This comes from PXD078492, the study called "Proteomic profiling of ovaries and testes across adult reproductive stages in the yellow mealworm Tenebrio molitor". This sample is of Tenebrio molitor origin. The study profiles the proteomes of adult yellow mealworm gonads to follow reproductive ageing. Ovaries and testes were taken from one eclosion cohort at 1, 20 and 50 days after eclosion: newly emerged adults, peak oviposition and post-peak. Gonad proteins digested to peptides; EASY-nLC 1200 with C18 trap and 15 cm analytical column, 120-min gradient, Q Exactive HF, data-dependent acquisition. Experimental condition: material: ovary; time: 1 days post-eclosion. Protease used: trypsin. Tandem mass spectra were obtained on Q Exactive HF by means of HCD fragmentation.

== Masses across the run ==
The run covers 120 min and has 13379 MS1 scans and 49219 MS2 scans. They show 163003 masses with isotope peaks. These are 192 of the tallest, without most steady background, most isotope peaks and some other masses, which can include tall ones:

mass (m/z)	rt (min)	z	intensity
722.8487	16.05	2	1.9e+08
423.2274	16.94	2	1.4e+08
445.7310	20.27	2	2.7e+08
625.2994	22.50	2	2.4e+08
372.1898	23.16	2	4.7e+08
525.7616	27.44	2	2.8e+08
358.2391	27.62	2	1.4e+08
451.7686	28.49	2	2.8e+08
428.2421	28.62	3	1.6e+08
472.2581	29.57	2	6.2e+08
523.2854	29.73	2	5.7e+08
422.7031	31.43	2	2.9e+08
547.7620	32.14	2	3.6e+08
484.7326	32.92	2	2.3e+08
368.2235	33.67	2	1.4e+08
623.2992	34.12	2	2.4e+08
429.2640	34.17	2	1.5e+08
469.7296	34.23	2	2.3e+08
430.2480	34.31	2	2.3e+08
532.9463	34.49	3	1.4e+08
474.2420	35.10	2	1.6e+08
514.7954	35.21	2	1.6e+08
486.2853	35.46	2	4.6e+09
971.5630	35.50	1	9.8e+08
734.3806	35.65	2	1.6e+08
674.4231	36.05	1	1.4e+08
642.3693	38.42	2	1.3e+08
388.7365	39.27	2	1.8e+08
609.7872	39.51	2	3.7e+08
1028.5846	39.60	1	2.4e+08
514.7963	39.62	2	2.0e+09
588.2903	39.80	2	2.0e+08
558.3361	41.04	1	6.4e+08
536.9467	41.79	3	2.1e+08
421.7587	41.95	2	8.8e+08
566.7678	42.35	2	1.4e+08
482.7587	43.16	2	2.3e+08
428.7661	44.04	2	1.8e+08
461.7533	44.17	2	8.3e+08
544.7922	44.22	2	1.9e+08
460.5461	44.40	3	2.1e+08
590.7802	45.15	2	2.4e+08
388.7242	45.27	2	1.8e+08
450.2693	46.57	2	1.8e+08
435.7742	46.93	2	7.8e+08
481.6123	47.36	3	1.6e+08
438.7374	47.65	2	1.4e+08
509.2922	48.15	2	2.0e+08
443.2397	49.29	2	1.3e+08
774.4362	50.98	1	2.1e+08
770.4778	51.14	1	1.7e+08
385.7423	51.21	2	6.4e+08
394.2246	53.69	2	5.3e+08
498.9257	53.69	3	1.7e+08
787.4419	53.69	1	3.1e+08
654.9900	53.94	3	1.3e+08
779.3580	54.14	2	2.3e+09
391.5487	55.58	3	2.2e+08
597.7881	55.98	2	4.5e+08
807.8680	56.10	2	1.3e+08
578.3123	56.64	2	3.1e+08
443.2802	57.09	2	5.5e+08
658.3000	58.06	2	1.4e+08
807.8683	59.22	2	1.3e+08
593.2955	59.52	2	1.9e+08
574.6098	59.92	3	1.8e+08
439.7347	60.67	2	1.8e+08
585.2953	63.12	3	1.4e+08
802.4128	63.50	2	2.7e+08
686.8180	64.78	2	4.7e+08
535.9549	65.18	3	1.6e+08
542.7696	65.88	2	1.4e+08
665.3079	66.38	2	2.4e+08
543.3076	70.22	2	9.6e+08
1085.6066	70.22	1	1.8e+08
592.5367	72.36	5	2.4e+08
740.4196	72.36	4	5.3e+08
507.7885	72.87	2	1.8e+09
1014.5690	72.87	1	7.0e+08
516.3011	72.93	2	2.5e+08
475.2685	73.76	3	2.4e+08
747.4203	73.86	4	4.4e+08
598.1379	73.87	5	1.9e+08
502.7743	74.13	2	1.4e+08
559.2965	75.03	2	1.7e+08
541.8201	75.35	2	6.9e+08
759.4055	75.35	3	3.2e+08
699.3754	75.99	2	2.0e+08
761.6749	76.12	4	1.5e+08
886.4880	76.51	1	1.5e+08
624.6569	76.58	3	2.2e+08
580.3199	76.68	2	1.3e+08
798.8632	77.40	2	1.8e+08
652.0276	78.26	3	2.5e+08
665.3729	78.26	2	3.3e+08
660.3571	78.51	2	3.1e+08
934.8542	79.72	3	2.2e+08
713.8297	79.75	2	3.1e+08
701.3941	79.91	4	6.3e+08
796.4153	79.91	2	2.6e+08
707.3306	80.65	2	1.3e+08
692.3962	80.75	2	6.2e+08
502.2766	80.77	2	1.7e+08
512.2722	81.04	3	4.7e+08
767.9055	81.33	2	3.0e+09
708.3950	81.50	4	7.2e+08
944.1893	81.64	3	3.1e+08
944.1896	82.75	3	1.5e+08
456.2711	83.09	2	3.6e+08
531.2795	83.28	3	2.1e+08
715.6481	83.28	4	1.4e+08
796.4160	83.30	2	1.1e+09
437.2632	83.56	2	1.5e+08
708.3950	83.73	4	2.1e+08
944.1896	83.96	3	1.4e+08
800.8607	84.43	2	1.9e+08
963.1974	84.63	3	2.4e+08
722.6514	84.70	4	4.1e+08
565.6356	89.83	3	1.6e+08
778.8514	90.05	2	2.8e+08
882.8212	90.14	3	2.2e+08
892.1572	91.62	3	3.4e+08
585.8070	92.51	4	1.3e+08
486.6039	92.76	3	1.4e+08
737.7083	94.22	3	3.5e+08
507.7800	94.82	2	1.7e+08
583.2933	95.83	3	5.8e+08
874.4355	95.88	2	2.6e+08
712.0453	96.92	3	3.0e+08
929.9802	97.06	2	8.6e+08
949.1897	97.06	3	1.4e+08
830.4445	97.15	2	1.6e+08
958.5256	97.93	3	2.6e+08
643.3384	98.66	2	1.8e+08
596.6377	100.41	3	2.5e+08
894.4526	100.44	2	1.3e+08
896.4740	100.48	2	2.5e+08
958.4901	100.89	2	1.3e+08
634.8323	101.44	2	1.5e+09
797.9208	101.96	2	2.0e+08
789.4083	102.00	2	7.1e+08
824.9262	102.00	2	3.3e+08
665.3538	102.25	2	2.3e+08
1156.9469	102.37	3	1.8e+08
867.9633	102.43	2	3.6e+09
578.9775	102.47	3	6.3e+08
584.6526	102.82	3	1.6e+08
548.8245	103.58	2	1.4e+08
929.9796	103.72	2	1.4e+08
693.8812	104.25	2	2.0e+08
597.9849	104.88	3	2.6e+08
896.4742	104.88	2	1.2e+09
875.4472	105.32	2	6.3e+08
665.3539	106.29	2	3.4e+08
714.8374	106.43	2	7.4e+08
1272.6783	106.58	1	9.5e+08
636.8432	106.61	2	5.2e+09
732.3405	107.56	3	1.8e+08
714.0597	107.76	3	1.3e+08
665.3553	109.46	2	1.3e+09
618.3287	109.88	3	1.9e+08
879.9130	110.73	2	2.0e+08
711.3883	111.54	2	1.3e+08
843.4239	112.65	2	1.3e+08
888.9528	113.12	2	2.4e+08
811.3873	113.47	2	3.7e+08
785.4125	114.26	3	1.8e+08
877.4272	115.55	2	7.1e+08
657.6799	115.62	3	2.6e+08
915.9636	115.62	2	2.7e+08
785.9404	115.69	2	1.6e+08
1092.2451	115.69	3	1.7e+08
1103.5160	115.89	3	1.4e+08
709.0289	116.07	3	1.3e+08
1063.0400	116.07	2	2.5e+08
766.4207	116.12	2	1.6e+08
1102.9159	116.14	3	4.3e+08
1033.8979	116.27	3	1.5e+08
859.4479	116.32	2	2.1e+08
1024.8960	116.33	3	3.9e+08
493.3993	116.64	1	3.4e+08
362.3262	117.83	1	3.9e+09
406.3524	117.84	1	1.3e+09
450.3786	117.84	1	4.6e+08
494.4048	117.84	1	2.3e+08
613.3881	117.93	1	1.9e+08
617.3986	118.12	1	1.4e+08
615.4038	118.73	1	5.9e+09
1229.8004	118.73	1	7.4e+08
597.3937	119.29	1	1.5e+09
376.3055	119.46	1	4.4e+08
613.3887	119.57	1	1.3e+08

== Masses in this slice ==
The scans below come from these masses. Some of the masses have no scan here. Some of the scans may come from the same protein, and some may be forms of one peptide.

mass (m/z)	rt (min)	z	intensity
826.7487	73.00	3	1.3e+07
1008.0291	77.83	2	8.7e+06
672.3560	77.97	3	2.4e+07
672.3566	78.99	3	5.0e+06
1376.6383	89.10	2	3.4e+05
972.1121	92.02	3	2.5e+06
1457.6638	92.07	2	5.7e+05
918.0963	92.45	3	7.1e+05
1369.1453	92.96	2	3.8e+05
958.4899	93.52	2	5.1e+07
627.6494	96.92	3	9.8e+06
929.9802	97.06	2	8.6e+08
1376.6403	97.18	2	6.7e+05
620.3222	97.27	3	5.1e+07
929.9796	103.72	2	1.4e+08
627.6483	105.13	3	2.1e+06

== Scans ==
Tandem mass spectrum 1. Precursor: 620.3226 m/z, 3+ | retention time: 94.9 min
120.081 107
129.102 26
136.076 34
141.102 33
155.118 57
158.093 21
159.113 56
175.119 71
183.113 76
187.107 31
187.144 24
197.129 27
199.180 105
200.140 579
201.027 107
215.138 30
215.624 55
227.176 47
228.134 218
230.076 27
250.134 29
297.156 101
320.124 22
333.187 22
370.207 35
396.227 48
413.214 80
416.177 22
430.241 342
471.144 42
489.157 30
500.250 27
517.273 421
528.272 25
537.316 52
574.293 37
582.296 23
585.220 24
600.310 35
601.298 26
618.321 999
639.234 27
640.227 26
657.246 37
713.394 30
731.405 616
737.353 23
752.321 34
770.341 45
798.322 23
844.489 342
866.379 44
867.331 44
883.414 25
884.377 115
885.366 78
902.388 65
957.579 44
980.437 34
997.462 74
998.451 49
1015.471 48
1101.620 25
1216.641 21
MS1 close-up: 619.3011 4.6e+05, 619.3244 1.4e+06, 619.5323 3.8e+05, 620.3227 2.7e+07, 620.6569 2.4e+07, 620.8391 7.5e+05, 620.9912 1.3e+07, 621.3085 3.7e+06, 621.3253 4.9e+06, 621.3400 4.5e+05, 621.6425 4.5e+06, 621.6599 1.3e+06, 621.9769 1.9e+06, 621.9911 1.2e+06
Candidate: NISVNDDGSILITSPTGR
Reliability: very high
Runners-up: none found
Protein: 56 kDa early-staged encapsulation-inducing protein (enp-2, Q9Y1W6)
Ion assignments:
- 158.093: y1-NH3
- 159.113: internal-SV-CO
- 175.119: y1
- 187.107: internal-SV
- 187.144: internal-IT-CO
- 197.129: internal-IT-H2O
- 199.180: internal-IL-CO
- 200.140: a2
- 215.138: internal-IT
- 215.624: y4++
- 227.176: internal-IL
- 228.134: b2
- 230.076: internal-ND
- 250.134: y5-H2O++
- 297.156: b3-H2O
- 333.187: y3
- 396.227: b4-H2O
- 413.214: y4-NH3
- 416.177: internal-SVND
- 430.241: y4
- 500.250: y5-NH3
- 517.273: y5
- 528.272: b5
- 600.310: y6-H2O
- 601.298: y6-NH3
- 618.321: y6
- 713.394: y7-H2O
- 731.405: y7
- 798.322: b8-NH3
- 844.489: y8
- 884.377: b9-H2O
- 885.366: b9-NH3
- 902.388: b9
- 957.579: y9
- 997.462: b10-H2O
- 998.451: b10-NH3
- 1015.471: b10
- 1101.620: y11

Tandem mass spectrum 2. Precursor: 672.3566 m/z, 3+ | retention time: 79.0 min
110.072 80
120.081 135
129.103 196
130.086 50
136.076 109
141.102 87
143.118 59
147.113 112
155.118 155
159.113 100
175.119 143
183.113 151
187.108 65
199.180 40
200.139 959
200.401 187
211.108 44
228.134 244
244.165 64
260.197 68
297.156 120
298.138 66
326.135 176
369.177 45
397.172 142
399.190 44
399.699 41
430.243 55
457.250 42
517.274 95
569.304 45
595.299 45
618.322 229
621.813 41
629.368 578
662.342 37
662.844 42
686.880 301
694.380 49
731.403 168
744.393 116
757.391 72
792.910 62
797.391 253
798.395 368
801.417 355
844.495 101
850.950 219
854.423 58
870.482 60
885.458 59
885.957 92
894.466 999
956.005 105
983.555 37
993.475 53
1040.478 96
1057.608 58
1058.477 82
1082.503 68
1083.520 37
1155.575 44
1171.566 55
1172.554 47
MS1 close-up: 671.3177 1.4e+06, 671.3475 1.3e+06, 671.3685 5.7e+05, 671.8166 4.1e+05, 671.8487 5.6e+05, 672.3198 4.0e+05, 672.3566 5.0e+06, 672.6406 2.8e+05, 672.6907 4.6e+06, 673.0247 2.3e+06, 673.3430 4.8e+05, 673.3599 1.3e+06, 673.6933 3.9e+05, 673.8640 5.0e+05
Candidate: NISVNDDGSILITSPTGRR
Reliability: high
Runners-up: none found
Protein: 56 kDa early-staged encapsulation-inducing protein (enp-2, Q9Y1W6)
Ion assignments:
- 159.113: internal-SV-CO
- 175.119: y1
- 187.108: internal-SV
- 200.139: a2
- 211.108: b2-NH3
- 228.134: b2
- 297.156: b3-H2O
- 298.138: b3-NH3
- 629.368: y12++
- 686.880: y13++
- 744.393: y14++
- 757.391: y7-NH3
- 801.417: y15++
- 850.950: y16++
- 870.482: y8-NH3
- 885.458: y17-H2O++
- 885.957: y17-NH3++
- 894.466: y17++
- 983.555: y9-NH3

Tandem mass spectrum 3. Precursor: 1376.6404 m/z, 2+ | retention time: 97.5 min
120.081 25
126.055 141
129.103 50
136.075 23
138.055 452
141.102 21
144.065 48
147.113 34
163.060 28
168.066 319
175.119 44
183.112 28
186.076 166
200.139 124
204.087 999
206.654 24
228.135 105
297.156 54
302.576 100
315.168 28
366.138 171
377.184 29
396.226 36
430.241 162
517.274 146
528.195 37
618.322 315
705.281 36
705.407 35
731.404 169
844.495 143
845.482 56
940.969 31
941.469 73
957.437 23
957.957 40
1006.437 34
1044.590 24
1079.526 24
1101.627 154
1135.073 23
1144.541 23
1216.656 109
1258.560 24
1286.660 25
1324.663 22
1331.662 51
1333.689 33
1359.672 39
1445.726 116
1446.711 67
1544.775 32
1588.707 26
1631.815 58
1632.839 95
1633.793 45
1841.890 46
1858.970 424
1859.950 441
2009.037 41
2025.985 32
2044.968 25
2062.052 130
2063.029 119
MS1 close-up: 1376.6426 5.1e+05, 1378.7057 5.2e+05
Candidate: N[Glycan:HexNAc2Hex3]ISVNDDGSILITSPTGR selected as M+1
Reliability: high
Runners-up: none found
Protein: 56 kDa early-staged encapsulation-inducing protein (enp-2, Q9Y1W6)
Ion assignments:
- 138.055: HexNAc fragment
- 144.065: HexNAc fragment
- 168.066: HexNAc-2H2O
- 175.119: y1
- 186.076: HexNAc-H2O
- 200.139: a2
- 204.087: HexNAc
- 228.135: b2
- 297.156: b3-H2O
- 315.168: b3
- 366.138: HexHexNAc
- 396.226: b4-H2O
- 430.241: y4
- 517.274: y5
- 528.195: Hex2HexNAc
- 618.322: y6
- 731.404: y7
- 844.495: y8
- 1101.627: y11
- 1216.656: y12
- 1324.663: b13-H2O
- 1445.726: y14
- 1631.815: y16
- 1858.970: Y0
- 2062.052: Y1

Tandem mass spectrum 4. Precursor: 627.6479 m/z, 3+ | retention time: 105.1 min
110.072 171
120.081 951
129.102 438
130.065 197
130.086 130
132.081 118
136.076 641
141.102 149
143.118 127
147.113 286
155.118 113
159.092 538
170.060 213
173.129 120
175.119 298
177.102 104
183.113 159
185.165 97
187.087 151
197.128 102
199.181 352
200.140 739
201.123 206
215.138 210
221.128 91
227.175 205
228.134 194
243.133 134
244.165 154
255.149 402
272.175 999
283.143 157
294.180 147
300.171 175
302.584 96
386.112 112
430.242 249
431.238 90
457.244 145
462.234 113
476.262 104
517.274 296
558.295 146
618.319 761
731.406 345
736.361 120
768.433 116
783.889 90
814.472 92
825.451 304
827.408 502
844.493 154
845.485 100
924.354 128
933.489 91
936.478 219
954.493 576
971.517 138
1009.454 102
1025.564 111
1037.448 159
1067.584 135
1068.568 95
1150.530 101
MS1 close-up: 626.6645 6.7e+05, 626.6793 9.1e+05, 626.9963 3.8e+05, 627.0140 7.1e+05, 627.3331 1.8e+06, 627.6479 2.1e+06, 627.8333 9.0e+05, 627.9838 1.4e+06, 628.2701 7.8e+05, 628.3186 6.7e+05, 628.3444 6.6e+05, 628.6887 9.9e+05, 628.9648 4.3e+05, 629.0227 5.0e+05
Relative to scan 1, the neutral mass is about 21.98 Da heavier. The peaks in common include that scan's b2, y1, y4, y5, y6, y7 and y8. Shifted by that mass: scan 1's b9 to 924.354, b10 to 1037.448.
Candidate: NISVNDDGSILITSPTGR with a sodium ion in place of a proton (+21.982 Da) (unlocalised)
Reliability: high
Runners-up: none found
Protein: 56 kDa early-staged encapsulation-inducing protein (enp-2, Q9Y1W6)
Ion assignments:
- 175.119: y1
- 200.140: a2
- 228.134: b2
- 430.242: y4
- 517.274: y5
- 618.319: y6
- 731.406: y7
- 783.889: y15++
- 827.408: y16++
- 844.493: y8
- 924.354: b9
- 1009.454: a10
- 1037.448: b10
- 1150.530: b11

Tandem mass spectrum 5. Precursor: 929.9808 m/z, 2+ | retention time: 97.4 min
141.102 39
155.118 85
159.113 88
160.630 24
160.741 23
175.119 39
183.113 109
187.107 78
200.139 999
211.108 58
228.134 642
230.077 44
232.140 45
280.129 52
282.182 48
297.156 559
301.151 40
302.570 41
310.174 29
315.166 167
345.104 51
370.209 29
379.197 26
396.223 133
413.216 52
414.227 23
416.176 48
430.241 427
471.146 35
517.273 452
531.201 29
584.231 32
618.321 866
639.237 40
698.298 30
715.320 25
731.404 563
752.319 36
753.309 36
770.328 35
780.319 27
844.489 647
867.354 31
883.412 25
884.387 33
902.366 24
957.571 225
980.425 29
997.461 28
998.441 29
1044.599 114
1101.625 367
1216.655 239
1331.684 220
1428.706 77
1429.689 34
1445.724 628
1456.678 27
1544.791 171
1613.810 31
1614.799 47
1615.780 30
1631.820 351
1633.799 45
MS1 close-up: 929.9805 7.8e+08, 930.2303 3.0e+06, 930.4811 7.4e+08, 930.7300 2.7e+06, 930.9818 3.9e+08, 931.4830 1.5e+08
Same neutral mass as scan 1, at another charge, but 2 min later. Recurring here: scan 1's y1, y4, y5, y6, y7, y8, y9 and y11.
Candidate: NISVNDDGSILITSPTGR
Reliability: very high
Runners-up: none found
Protein: 56 kDa early-staged encapsulation-inducing protein (enp-2, Q9Y1W6)
Ion assignments:
- 159.113: internal-SV-CO
- 175.119: y1
- 187.107: internal-SV
- 200.139: a2
- 211.108: b2-NH3
- 228.134: b2
- 230.077: internal-ND
- 232.140: y2
- 297.156: b3-H2O
- 301.151: internal-SVN
- 315.166: b3
- 345.104: internal-NDD
- 396.223: b4-H2O
- 413.216: y4-NH3
- 416.176: internal-SVND
- 430.241: y4
- 517.273: y5
- 618.321: y6
- 731.404: y7
- 844.489: y8
- 957.571: y9
- 997.461: b10-H2O
- 998.441: b10-NH3
- 1044.599: y10
- 1101.625: y11
- 1216.655: y12
- 1331.684: y13
- 1428.706: y14-NH3
- 1445.724: y14
- 1544.791: y15
- 1613.810: y16-H2O
- 1614.799: y16-NH3
- 1631.820: y16

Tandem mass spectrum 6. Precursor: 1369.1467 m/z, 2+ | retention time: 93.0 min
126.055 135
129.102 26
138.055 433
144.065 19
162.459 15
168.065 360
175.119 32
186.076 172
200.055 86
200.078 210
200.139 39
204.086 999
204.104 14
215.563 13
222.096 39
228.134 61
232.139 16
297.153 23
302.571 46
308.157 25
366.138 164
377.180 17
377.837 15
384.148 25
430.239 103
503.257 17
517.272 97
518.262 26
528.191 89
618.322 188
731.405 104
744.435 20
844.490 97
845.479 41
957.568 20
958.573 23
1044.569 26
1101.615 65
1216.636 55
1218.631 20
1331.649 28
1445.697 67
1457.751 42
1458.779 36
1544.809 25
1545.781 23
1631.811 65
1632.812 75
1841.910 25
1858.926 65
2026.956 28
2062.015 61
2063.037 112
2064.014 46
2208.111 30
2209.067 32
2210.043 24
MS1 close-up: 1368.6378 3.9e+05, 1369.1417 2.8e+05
Candidate: N[Glycan:HexNAc2Hex2Fuc1]ISVNDDGSILITSPTGR selected as M+2
Reliability: high
Runners-up: none found
Protein: 56 kDa early-staged encapsulation-inducing protein (enp-2, Q9Y1W6)
Ion assignments:
- 138.055: HexNAc fragment
- 144.065: HexNAc fragment
- 168.065: HexNAc-2H2O
- 175.119: y1
- 186.076: HexNAc-H2O
- 200.139: a2
- 204.086: HexNAc
- 228.134: b2
- 232.139: y2
- 297.153: b3-H2O
- 366.138: HexHexNAc
- 430.239: y4
- 517.272: y5
- 528.191: Hex2HexNAc
- 618.322: y6
- 731.405: y7
- 844.490: y8
- 957.568: y9
- 958.573: y9 13C
- 1101.615: y11
- 1216.636: y12
- 1445.697: y14
- 1544.809: y15
- 1631.811: y16
- 1632.812: y16 13C
- 1858.926: Y0
- 2062.015: Y1
- 2208.111: Y1+Fuc

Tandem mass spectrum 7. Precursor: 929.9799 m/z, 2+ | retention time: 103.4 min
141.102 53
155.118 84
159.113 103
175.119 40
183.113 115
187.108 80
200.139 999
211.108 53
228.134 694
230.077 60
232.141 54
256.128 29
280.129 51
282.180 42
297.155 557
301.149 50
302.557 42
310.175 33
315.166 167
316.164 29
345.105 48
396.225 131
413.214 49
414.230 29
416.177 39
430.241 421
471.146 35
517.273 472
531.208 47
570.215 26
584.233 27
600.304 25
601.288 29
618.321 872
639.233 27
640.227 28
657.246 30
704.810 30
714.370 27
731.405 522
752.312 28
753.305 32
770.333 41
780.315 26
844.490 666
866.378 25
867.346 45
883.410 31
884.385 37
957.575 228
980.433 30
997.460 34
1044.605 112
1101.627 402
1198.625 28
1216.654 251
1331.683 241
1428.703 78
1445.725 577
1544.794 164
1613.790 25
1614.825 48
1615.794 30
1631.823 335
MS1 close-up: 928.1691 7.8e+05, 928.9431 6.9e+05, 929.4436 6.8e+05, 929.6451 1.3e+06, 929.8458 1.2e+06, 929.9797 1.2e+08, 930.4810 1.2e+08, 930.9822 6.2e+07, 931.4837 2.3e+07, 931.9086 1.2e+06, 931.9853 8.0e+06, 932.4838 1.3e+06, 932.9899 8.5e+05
Same neutral mass as scan 1, in a different charge state, but 9 min later. Recurring here: scan 1's y1, y4, y5, y6, y7, y8, y9 and y11.
Candidate: NISVNDDGSILITSPTGR
Reliability: very high
Runners-up: none found
Protein: 56 kDa early-staged encapsulation-inducing protein (enp-2, Q9Y1W6)
Ion assignments:
- 159.113: internal-SV-CO
- 175.119: y1
- 187.108: internal-SV
- 200.139: a2
- 211.108: b2-NH3
- 228.134: b2
- 230.077: internal-ND
- 232.141: y2
- 256.128: internal-PTG
- 297.155: b3-H2O
- 301.149: internal-SVN
- 315.166: b3
- 316.164: y3-NH3
- 345.105: internal-NDD
- 396.225: b4-H2O
- 413.214: y4-NH3
- 414.230: b4
- 416.177: internal-SVND
- 430.241: y4
- 517.273: y5
- 600.304: y6-H2O
- 601.288: y6-NH3
- 618.321: y6
- 731.405: y7
- 844.490: y8
- 957.575: y9
- 997.460: b10-H2O
- 1044.605: y10
- 1101.627: y11
- 1216.654: y12
- 1331.683: y13
- 1428.703: y14-NH3
- 1445.725: y14
- 1544.794: y15
- 1631.823: y16

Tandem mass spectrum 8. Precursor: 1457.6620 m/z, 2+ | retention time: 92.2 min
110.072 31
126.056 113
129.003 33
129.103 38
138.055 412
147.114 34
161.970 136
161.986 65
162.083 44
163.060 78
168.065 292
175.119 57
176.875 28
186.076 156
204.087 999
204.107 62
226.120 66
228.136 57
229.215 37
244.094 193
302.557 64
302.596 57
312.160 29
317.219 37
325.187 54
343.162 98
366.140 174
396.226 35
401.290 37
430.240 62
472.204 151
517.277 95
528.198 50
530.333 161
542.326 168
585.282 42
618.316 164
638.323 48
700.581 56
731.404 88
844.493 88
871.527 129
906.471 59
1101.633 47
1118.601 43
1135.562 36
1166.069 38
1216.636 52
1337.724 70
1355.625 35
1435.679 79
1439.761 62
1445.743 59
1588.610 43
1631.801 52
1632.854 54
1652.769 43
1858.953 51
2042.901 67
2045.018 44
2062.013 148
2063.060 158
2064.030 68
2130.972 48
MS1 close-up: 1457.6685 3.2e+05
Candidate: N[Glycan:HexNAc2Hex4]ISVNDDGSILITSPTGR selected as M+1
Reliability: high
Runners-up: none found
Protein: 56 kDa early-staged encapsulation-inducing protein (enp-2, Q9Y1W6)
Ion assignments:
- 138.055: HexNAc fragment
- 168.065: HexNAc-2H2O
- 175.119: y1
- 186.076: HexNAc-H2O
- 204.087: HexNAc
- 228.136: b2
- 343.162: internal-SPTG
- 366.140: HexHexNAc
- 396.226: b4-H2O
- 430.240: y4
- 517.277: y5
- 528.198: Hex2HexNAc
- 618.316: y6
- 731.404: y7
- 844.493: y8
- 1101.633: y11
- 1216.636: y12
- 1445.743: y14
- 1631.801: y16
- 1858.953: Y0
- 2062.013: Y1

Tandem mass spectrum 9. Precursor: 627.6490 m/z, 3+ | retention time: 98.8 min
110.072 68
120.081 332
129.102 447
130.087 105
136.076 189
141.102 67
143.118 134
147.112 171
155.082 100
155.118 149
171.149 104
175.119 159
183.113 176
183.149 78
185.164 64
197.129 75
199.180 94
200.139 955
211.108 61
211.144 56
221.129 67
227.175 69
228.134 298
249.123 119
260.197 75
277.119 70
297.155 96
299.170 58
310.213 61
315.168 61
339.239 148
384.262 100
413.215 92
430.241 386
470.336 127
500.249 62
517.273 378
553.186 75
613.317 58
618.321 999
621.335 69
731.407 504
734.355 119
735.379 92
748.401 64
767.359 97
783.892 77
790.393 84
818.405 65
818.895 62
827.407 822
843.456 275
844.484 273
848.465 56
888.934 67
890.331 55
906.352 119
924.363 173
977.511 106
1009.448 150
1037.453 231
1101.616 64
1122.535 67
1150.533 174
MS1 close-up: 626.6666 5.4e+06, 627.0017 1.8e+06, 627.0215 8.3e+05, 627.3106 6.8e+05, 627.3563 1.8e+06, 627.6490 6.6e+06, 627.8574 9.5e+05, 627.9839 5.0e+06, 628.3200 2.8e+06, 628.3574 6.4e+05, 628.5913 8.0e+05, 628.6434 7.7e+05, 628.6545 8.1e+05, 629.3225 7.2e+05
Same precursor as scan 4, but 6 min earlier. A modification may sit on another residue here, which would move the fragments between the two sites. The peaks in common include that scan's y1, y4, y5, y6, y7, y8, y15++ and y16++.
Candidate: NISVNDDGSILITSPTGR and a sodium ion in place of a proton (+21.982 Da), position not fixed by the fragments
Reliability: high
Runners-up: none found
Protein: 56 kDa early-staged encapsulation-inducing protein (enp-2, Q9Y1W6)
Ion assignments:
- 175.119: y1
- 199.180: internal-IL-CO
- 200.139: a2
- 211.108: b2-NH3
- 227.175: internal-IL
- 228.134: b2
- 297.155: b3-H2O
- 315.168: b3
- 413.215: y4-NH3
- 430.241: y4
- 500.249: y5-NH3
- 517.273: y5
- 618.321: y6
- 731.407: y7
- 734.355: y14++
- 783.892: y15++
- 818.405: y16-H2O++
- 818.895: y16-NH3++
- 827.407: y16++
- 844.484: y8
- 906.352: b9-H2O
- 924.363: b9
- 1037.453: b10
- 1101.616: y11
- 1122.535: a11
- 1150.533: b11

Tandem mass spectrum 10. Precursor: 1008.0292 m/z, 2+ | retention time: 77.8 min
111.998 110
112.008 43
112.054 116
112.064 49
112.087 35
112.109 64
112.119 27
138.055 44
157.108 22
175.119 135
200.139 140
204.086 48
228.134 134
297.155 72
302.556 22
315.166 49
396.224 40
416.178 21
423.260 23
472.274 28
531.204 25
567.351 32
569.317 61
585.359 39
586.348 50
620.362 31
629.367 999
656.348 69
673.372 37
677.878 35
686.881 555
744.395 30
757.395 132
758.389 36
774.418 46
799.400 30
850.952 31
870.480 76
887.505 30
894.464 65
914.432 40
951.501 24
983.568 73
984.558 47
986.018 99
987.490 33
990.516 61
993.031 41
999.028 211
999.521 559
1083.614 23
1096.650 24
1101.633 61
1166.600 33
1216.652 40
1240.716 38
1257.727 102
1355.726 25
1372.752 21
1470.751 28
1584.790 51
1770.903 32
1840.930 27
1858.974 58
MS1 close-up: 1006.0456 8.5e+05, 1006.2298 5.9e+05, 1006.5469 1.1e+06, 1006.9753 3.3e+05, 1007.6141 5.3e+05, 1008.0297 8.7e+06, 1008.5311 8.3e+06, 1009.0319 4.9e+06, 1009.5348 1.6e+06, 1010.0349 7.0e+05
The same neutral mass as scan 2, in a different charge state. Shared peaks include scan 2's b2, y1, y12++, y13++, y14++, y16++ and y17++.
Candidate: NISVNDDGSILITSPTGRR
Reliability: very high
Runners-up: none found
Protein: 56 kDa early-staged encapsulation-inducing protein (enp-2, Q9Y1W6)
Ion assignments:
- 112.087: immonium R-NH3
- 157.108: y1-H2O
- 175.119: y1
- 200.139: a2
- 228.134: b2
- 297.155: b3-H2O
- 315.166: b3
- 396.224: b4-H2O
- 416.178: internal-SVND
- 569.317: y5-NH3
- 586.348: y5
- 620.362: y12-H2O++
- 629.367: y12++
- 656.348: y6-NH3
- 673.372: y6
- 677.878: y13-H2O++
- 686.881: y13++
- 744.395: y14++
- 757.395: y7-NH3
- 774.418: y7
- 850.952: y16++
- 870.480: y8-NH3
- 887.505: y8
- 894.464: y17++
- 983.568: y9-NH3
- 999.028: parent-H2O++
- 999.521: parent-NH3++
- 1096.650: y10-NH3
- 1257.727: y12
- 1355.726: y13-NH3
- 1372.752: y13
- 1470.751: y14-NH3
- 1584.790: y15-NH3
- 1770.903: y17-NH3
- 1840.930: b18

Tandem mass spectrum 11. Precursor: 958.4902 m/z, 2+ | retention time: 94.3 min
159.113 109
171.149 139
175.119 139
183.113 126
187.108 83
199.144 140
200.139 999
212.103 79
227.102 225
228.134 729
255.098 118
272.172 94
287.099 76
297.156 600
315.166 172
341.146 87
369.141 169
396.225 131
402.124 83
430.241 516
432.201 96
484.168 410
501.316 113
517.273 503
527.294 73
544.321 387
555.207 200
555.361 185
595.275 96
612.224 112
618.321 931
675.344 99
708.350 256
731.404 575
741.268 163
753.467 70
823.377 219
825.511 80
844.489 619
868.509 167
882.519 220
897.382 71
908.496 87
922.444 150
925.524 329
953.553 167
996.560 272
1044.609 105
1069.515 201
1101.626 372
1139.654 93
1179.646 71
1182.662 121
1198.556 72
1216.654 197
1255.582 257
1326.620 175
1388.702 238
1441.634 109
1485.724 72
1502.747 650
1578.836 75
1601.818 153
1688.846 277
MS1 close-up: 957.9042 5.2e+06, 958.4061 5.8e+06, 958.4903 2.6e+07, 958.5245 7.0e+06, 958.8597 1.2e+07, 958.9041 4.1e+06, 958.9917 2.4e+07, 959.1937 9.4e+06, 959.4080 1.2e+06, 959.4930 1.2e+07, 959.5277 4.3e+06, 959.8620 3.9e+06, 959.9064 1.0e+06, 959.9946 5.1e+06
Against scan 5, this peptide measures about 57.02 Da heavier. The peaks in common include that scan's y4, y5, y6, y7, y8, y10, y11 and y12. Shifted by that mass: scan 5's y13 to 1388.702, y14 to 1502.747, y15 to 1601.818, y16 to 1688.846.
Candidate: NISVND[Carbamidomethyl]DGSILITSPTGR
Reliability: moderate
Runners-up: none found
Protein: 56 kDa early-staged encapsulation-inducing protein (enp-2, Q9Y1W6), if the peptide is right
Ion assignments:
- 159.113: internal-SV-CO
- 175.119: y1
- 187.108: internal-SV
- 200.139: a2
- 228.134: b2
- 287.099: internal-ND[Carbamidomethyl]
- 297.156: b3-H2O
- 315.166: b3
- 396.225: b4-H2O
- 402.124: internal-ND[Carbamidomethyl]D
- 430.241: y4
- 517.273: y5
- 618.321: y6
- 731.404: y7
- 844.489: y8
- 1044.609: y10
- 1101.626: y11
- 1216.654: y12
- 1388.702: y13
- 1485.724: y14-NH3
- 1502.747: y14
- 1601.818: y15
- 1688.846: y16

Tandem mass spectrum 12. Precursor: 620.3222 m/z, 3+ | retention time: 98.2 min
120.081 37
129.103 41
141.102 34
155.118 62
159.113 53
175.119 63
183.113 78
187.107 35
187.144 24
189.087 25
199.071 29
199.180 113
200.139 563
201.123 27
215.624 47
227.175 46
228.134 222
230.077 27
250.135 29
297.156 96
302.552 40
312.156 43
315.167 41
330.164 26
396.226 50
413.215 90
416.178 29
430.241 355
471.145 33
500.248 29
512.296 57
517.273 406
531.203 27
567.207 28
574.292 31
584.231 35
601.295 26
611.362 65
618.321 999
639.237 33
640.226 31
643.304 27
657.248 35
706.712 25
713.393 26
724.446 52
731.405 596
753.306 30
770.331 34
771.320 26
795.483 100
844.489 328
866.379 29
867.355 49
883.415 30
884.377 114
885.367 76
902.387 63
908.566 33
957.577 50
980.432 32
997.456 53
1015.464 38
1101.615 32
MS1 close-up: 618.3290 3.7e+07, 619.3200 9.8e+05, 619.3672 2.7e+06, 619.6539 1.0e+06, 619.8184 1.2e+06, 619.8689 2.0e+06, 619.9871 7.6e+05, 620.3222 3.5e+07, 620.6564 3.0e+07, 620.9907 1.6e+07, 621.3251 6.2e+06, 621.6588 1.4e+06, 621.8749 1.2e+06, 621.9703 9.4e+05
Same neutral mass as scan 7, at another charge, but 5 min earlier. The peaks in common include that scan's b3, y1, y4, y5, y6, y7, y8 and y9.
Candidate: NISVNDDGSILITSPTGR
Reliability: very high
Runners-up: none found
Protein: 56 kDa early-staged encapsulation-inducing protein (enp-2, Q9Y1W6)
Ion assignments:
- 159.113: internal-SV-CO
- 175.119: y1
- 183.113: internal-IS-H2O
- 187.107: internal-SV
- 189.087: internal-TS
- 199.180: internal-IL-CO
- 200.139: a2
- 201.123: internal-IS
- 215.624: y4++
- 227.175: internal-IL
- 228.134: b2
- 230.077: internal-ND
- 250.135: y5-H2O++
- 297.156: b3-H2O
- 315.167: b3
- 396.226: b4-H2O
- 413.215: y4-NH3
- 416.178: internal-SVND
- 430.241: y4
- 500.248: y5-NH3
- 517.273: y5
- 601.295: y6-NH3
- 618.321: y6
- 643.304: b6
- 713.393: y7-H2O
- 731.405: y7
- 844.489: y8
- 884.377: b9-H2O
- 885.367: b9-NH3
- 902.387: b9
- 957.577: y9
- 997.456: b10-H2O
- 1015.464: b10

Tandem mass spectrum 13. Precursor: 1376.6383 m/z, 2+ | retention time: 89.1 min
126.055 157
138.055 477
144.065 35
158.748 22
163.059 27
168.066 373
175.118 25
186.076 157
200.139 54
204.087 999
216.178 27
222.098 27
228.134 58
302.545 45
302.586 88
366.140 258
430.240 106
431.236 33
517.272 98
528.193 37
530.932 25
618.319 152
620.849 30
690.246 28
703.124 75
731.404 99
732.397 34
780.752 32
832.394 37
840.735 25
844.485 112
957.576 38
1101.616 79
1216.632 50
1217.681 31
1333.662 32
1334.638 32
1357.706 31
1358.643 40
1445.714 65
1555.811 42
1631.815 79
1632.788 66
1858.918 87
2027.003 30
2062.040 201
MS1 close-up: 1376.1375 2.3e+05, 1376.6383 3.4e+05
Candidate: unknown

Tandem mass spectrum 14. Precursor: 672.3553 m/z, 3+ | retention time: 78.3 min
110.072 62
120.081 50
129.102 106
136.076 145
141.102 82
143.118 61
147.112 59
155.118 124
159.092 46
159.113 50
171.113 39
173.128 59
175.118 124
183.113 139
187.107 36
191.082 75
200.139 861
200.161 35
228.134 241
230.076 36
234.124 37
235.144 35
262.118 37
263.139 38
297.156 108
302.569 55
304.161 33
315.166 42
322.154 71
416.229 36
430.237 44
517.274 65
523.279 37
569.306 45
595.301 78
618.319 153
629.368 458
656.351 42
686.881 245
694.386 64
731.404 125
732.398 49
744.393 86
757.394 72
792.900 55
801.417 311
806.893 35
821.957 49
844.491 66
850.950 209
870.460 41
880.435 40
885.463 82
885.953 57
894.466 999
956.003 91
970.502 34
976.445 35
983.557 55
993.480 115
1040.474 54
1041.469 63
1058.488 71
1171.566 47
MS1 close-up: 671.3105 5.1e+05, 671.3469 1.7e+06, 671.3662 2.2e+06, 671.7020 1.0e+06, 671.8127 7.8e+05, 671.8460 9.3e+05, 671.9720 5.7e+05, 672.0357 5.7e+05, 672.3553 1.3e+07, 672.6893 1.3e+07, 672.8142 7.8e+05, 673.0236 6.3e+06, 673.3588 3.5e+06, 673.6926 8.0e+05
Same neutral mass as scan 10, in a different charge state and at about the same time. The peaks in common include that scan's b2, b3, y1, y12++, y13++, y14++, y16++ and y17++.
Candidate: NISVNDDGSILITSPTGRR
Reliability: high
Runners-up: none found
Protein: 56 kDa early-staged encapsulation-inducing protein (enp-2, Q9Y1W6)
Ion assignments:
- 159.113: internal-SV-CO
- 175.118: y1
- 187.107: internal-SV
- 200.139: a2
- 228.134: b2
- 230.076: internal-ND
- 297.156: b3-H2O
- 315.166: b3
- 629.368: y12++
- 656.351: y6-NH3
- 686.881: y13++
- 744.393: y14++
- 757.394: y7-NH3
- 792.900: y15-NH3++
- 801.417: y15++
- 850.950: y16++
- 885.463: y17-H2O++
- 885.953: y17-NH3++
- 894.466: y17++
- 983.557: y9-NH3

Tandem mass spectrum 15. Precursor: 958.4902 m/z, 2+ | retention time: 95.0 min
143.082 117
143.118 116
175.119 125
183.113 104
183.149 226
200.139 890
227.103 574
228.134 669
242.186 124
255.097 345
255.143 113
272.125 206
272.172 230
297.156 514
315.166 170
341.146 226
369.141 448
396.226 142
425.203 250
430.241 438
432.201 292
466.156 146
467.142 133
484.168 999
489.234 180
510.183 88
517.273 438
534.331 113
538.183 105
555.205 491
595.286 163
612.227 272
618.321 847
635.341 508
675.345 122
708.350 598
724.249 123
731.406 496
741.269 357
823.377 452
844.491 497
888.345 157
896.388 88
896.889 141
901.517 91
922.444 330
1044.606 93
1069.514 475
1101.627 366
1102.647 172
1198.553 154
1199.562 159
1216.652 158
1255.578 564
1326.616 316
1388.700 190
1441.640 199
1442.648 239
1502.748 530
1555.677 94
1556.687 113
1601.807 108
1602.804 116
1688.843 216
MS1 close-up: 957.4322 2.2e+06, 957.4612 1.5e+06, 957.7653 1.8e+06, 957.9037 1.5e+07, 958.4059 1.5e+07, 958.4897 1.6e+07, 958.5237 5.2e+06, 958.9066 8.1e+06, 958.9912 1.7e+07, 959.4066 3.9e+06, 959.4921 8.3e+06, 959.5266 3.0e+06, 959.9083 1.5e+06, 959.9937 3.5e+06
Compared with scan 5, the neutral mass is about 57.02 Da heavier. The peaks in common include scan 5's y4, y5, y6, y7, y8, y10, y11 and y12. Shifted by that mass: scan 5's y13 to 1388.700, y14 to 1502.748, y15 to 1601.807, y16 to 1688.843.
Candidate: NISVND[Carbamidomethyl]DGSILITSPTGR
Reliability: moderate
Runners-up: none found
Protein: 56 kDa early-staged encapsulation-inducing protein (enp-2, Q9Y1W6), if the peptide is right
Ion assignments:
- 175.119: y1
- 200.139: a2
- 228.134: b2
- 297.156: b3-H2O
- 315.166: b3
- 396.226: b4-H2O
- 430.241: y4
- 517.273: y5
- 618.321: y6
- 731.406: y7
- 844.491: y8
- 1044.606: y10
- 1101.627: y11
- 1216.652: y12
- 1388.700: y13
- 1502.748: y14
- 1601.807: y15
- 1602.804: y15 13C
- 1688.843: y16

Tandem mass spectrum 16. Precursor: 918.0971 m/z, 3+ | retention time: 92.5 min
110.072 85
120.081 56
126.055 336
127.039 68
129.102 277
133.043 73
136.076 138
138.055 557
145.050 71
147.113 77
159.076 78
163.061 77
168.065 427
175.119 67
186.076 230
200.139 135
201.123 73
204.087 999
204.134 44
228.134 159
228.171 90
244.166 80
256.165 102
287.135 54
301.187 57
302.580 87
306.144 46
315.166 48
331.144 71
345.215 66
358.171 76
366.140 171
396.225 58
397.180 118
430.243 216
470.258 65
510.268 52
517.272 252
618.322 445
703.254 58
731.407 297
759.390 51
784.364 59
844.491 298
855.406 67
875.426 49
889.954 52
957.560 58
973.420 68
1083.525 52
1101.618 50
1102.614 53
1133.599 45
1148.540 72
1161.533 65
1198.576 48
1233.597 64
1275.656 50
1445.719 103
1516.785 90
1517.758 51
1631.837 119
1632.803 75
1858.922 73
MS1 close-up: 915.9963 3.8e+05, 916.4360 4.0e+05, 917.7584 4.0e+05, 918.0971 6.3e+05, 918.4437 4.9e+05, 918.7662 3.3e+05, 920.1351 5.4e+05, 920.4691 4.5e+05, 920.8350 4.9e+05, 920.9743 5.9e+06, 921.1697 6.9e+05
Candidate: unidentified

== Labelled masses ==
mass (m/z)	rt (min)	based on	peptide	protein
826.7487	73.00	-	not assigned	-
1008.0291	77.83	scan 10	NISVNDDGSILITSPTGRR	enp-2
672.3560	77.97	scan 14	NISVNDDGSILITSPTGRR	enp-2
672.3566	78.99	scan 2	NISVNDDGSILITSPTGRR	enp-2
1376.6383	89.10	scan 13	not assigned	-
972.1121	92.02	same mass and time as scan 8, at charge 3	N[Glycan:HexNAc2Hex4]ISVNDDGSILITSPTGR selected as M+1	enp-2
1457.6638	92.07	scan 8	N[Glycan:HexNAc2Hex4]ISVNDDGSILITSPTGR selected as M+1	enp-2
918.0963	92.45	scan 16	not assigned	-
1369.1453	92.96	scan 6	N[Glycan:HexNAc2Hex2Fuc1]ISVNDDGSILITSPTGR selected as M+2	enp-2
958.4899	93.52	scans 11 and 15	NISVND[Carbamidomethyl]DGSILITSPTGR (uncertain)	enp-2, if the peptide is right
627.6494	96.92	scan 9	NISVNDDGSILITSPTGR with a sodium ion in place of a proton (+21.982 Da) (unlocalised)	enp-2
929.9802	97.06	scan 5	NISVNDDGSILITSPTGR	enp-2
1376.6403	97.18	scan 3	N[Glycan:HexNAc2Hex3]ISVNDDGSILITSPTGR selected as M+1	enp-2
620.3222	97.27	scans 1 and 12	NISVNDDGSILITSPTGR	enp-2
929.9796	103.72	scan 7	NISVNDDGSILITSPTGR	enp-2
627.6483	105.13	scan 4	NISVNDDGSILITSPTGR and a sodium ion in place of a proton (+21.982 Da), position not fixed by the fragments	enp-2

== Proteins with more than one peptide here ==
- Scans 1, 2, 3, 4, 5, 6, 7, 8, 9, 10, 12 and 14: 2 peptides of 56 kDa early-staged encapsulation-inducing protein (enp-2, Q9Y1W6). These scans cover residues 23-41 of its 579 residues. Scans 11 and 15 may belong here too.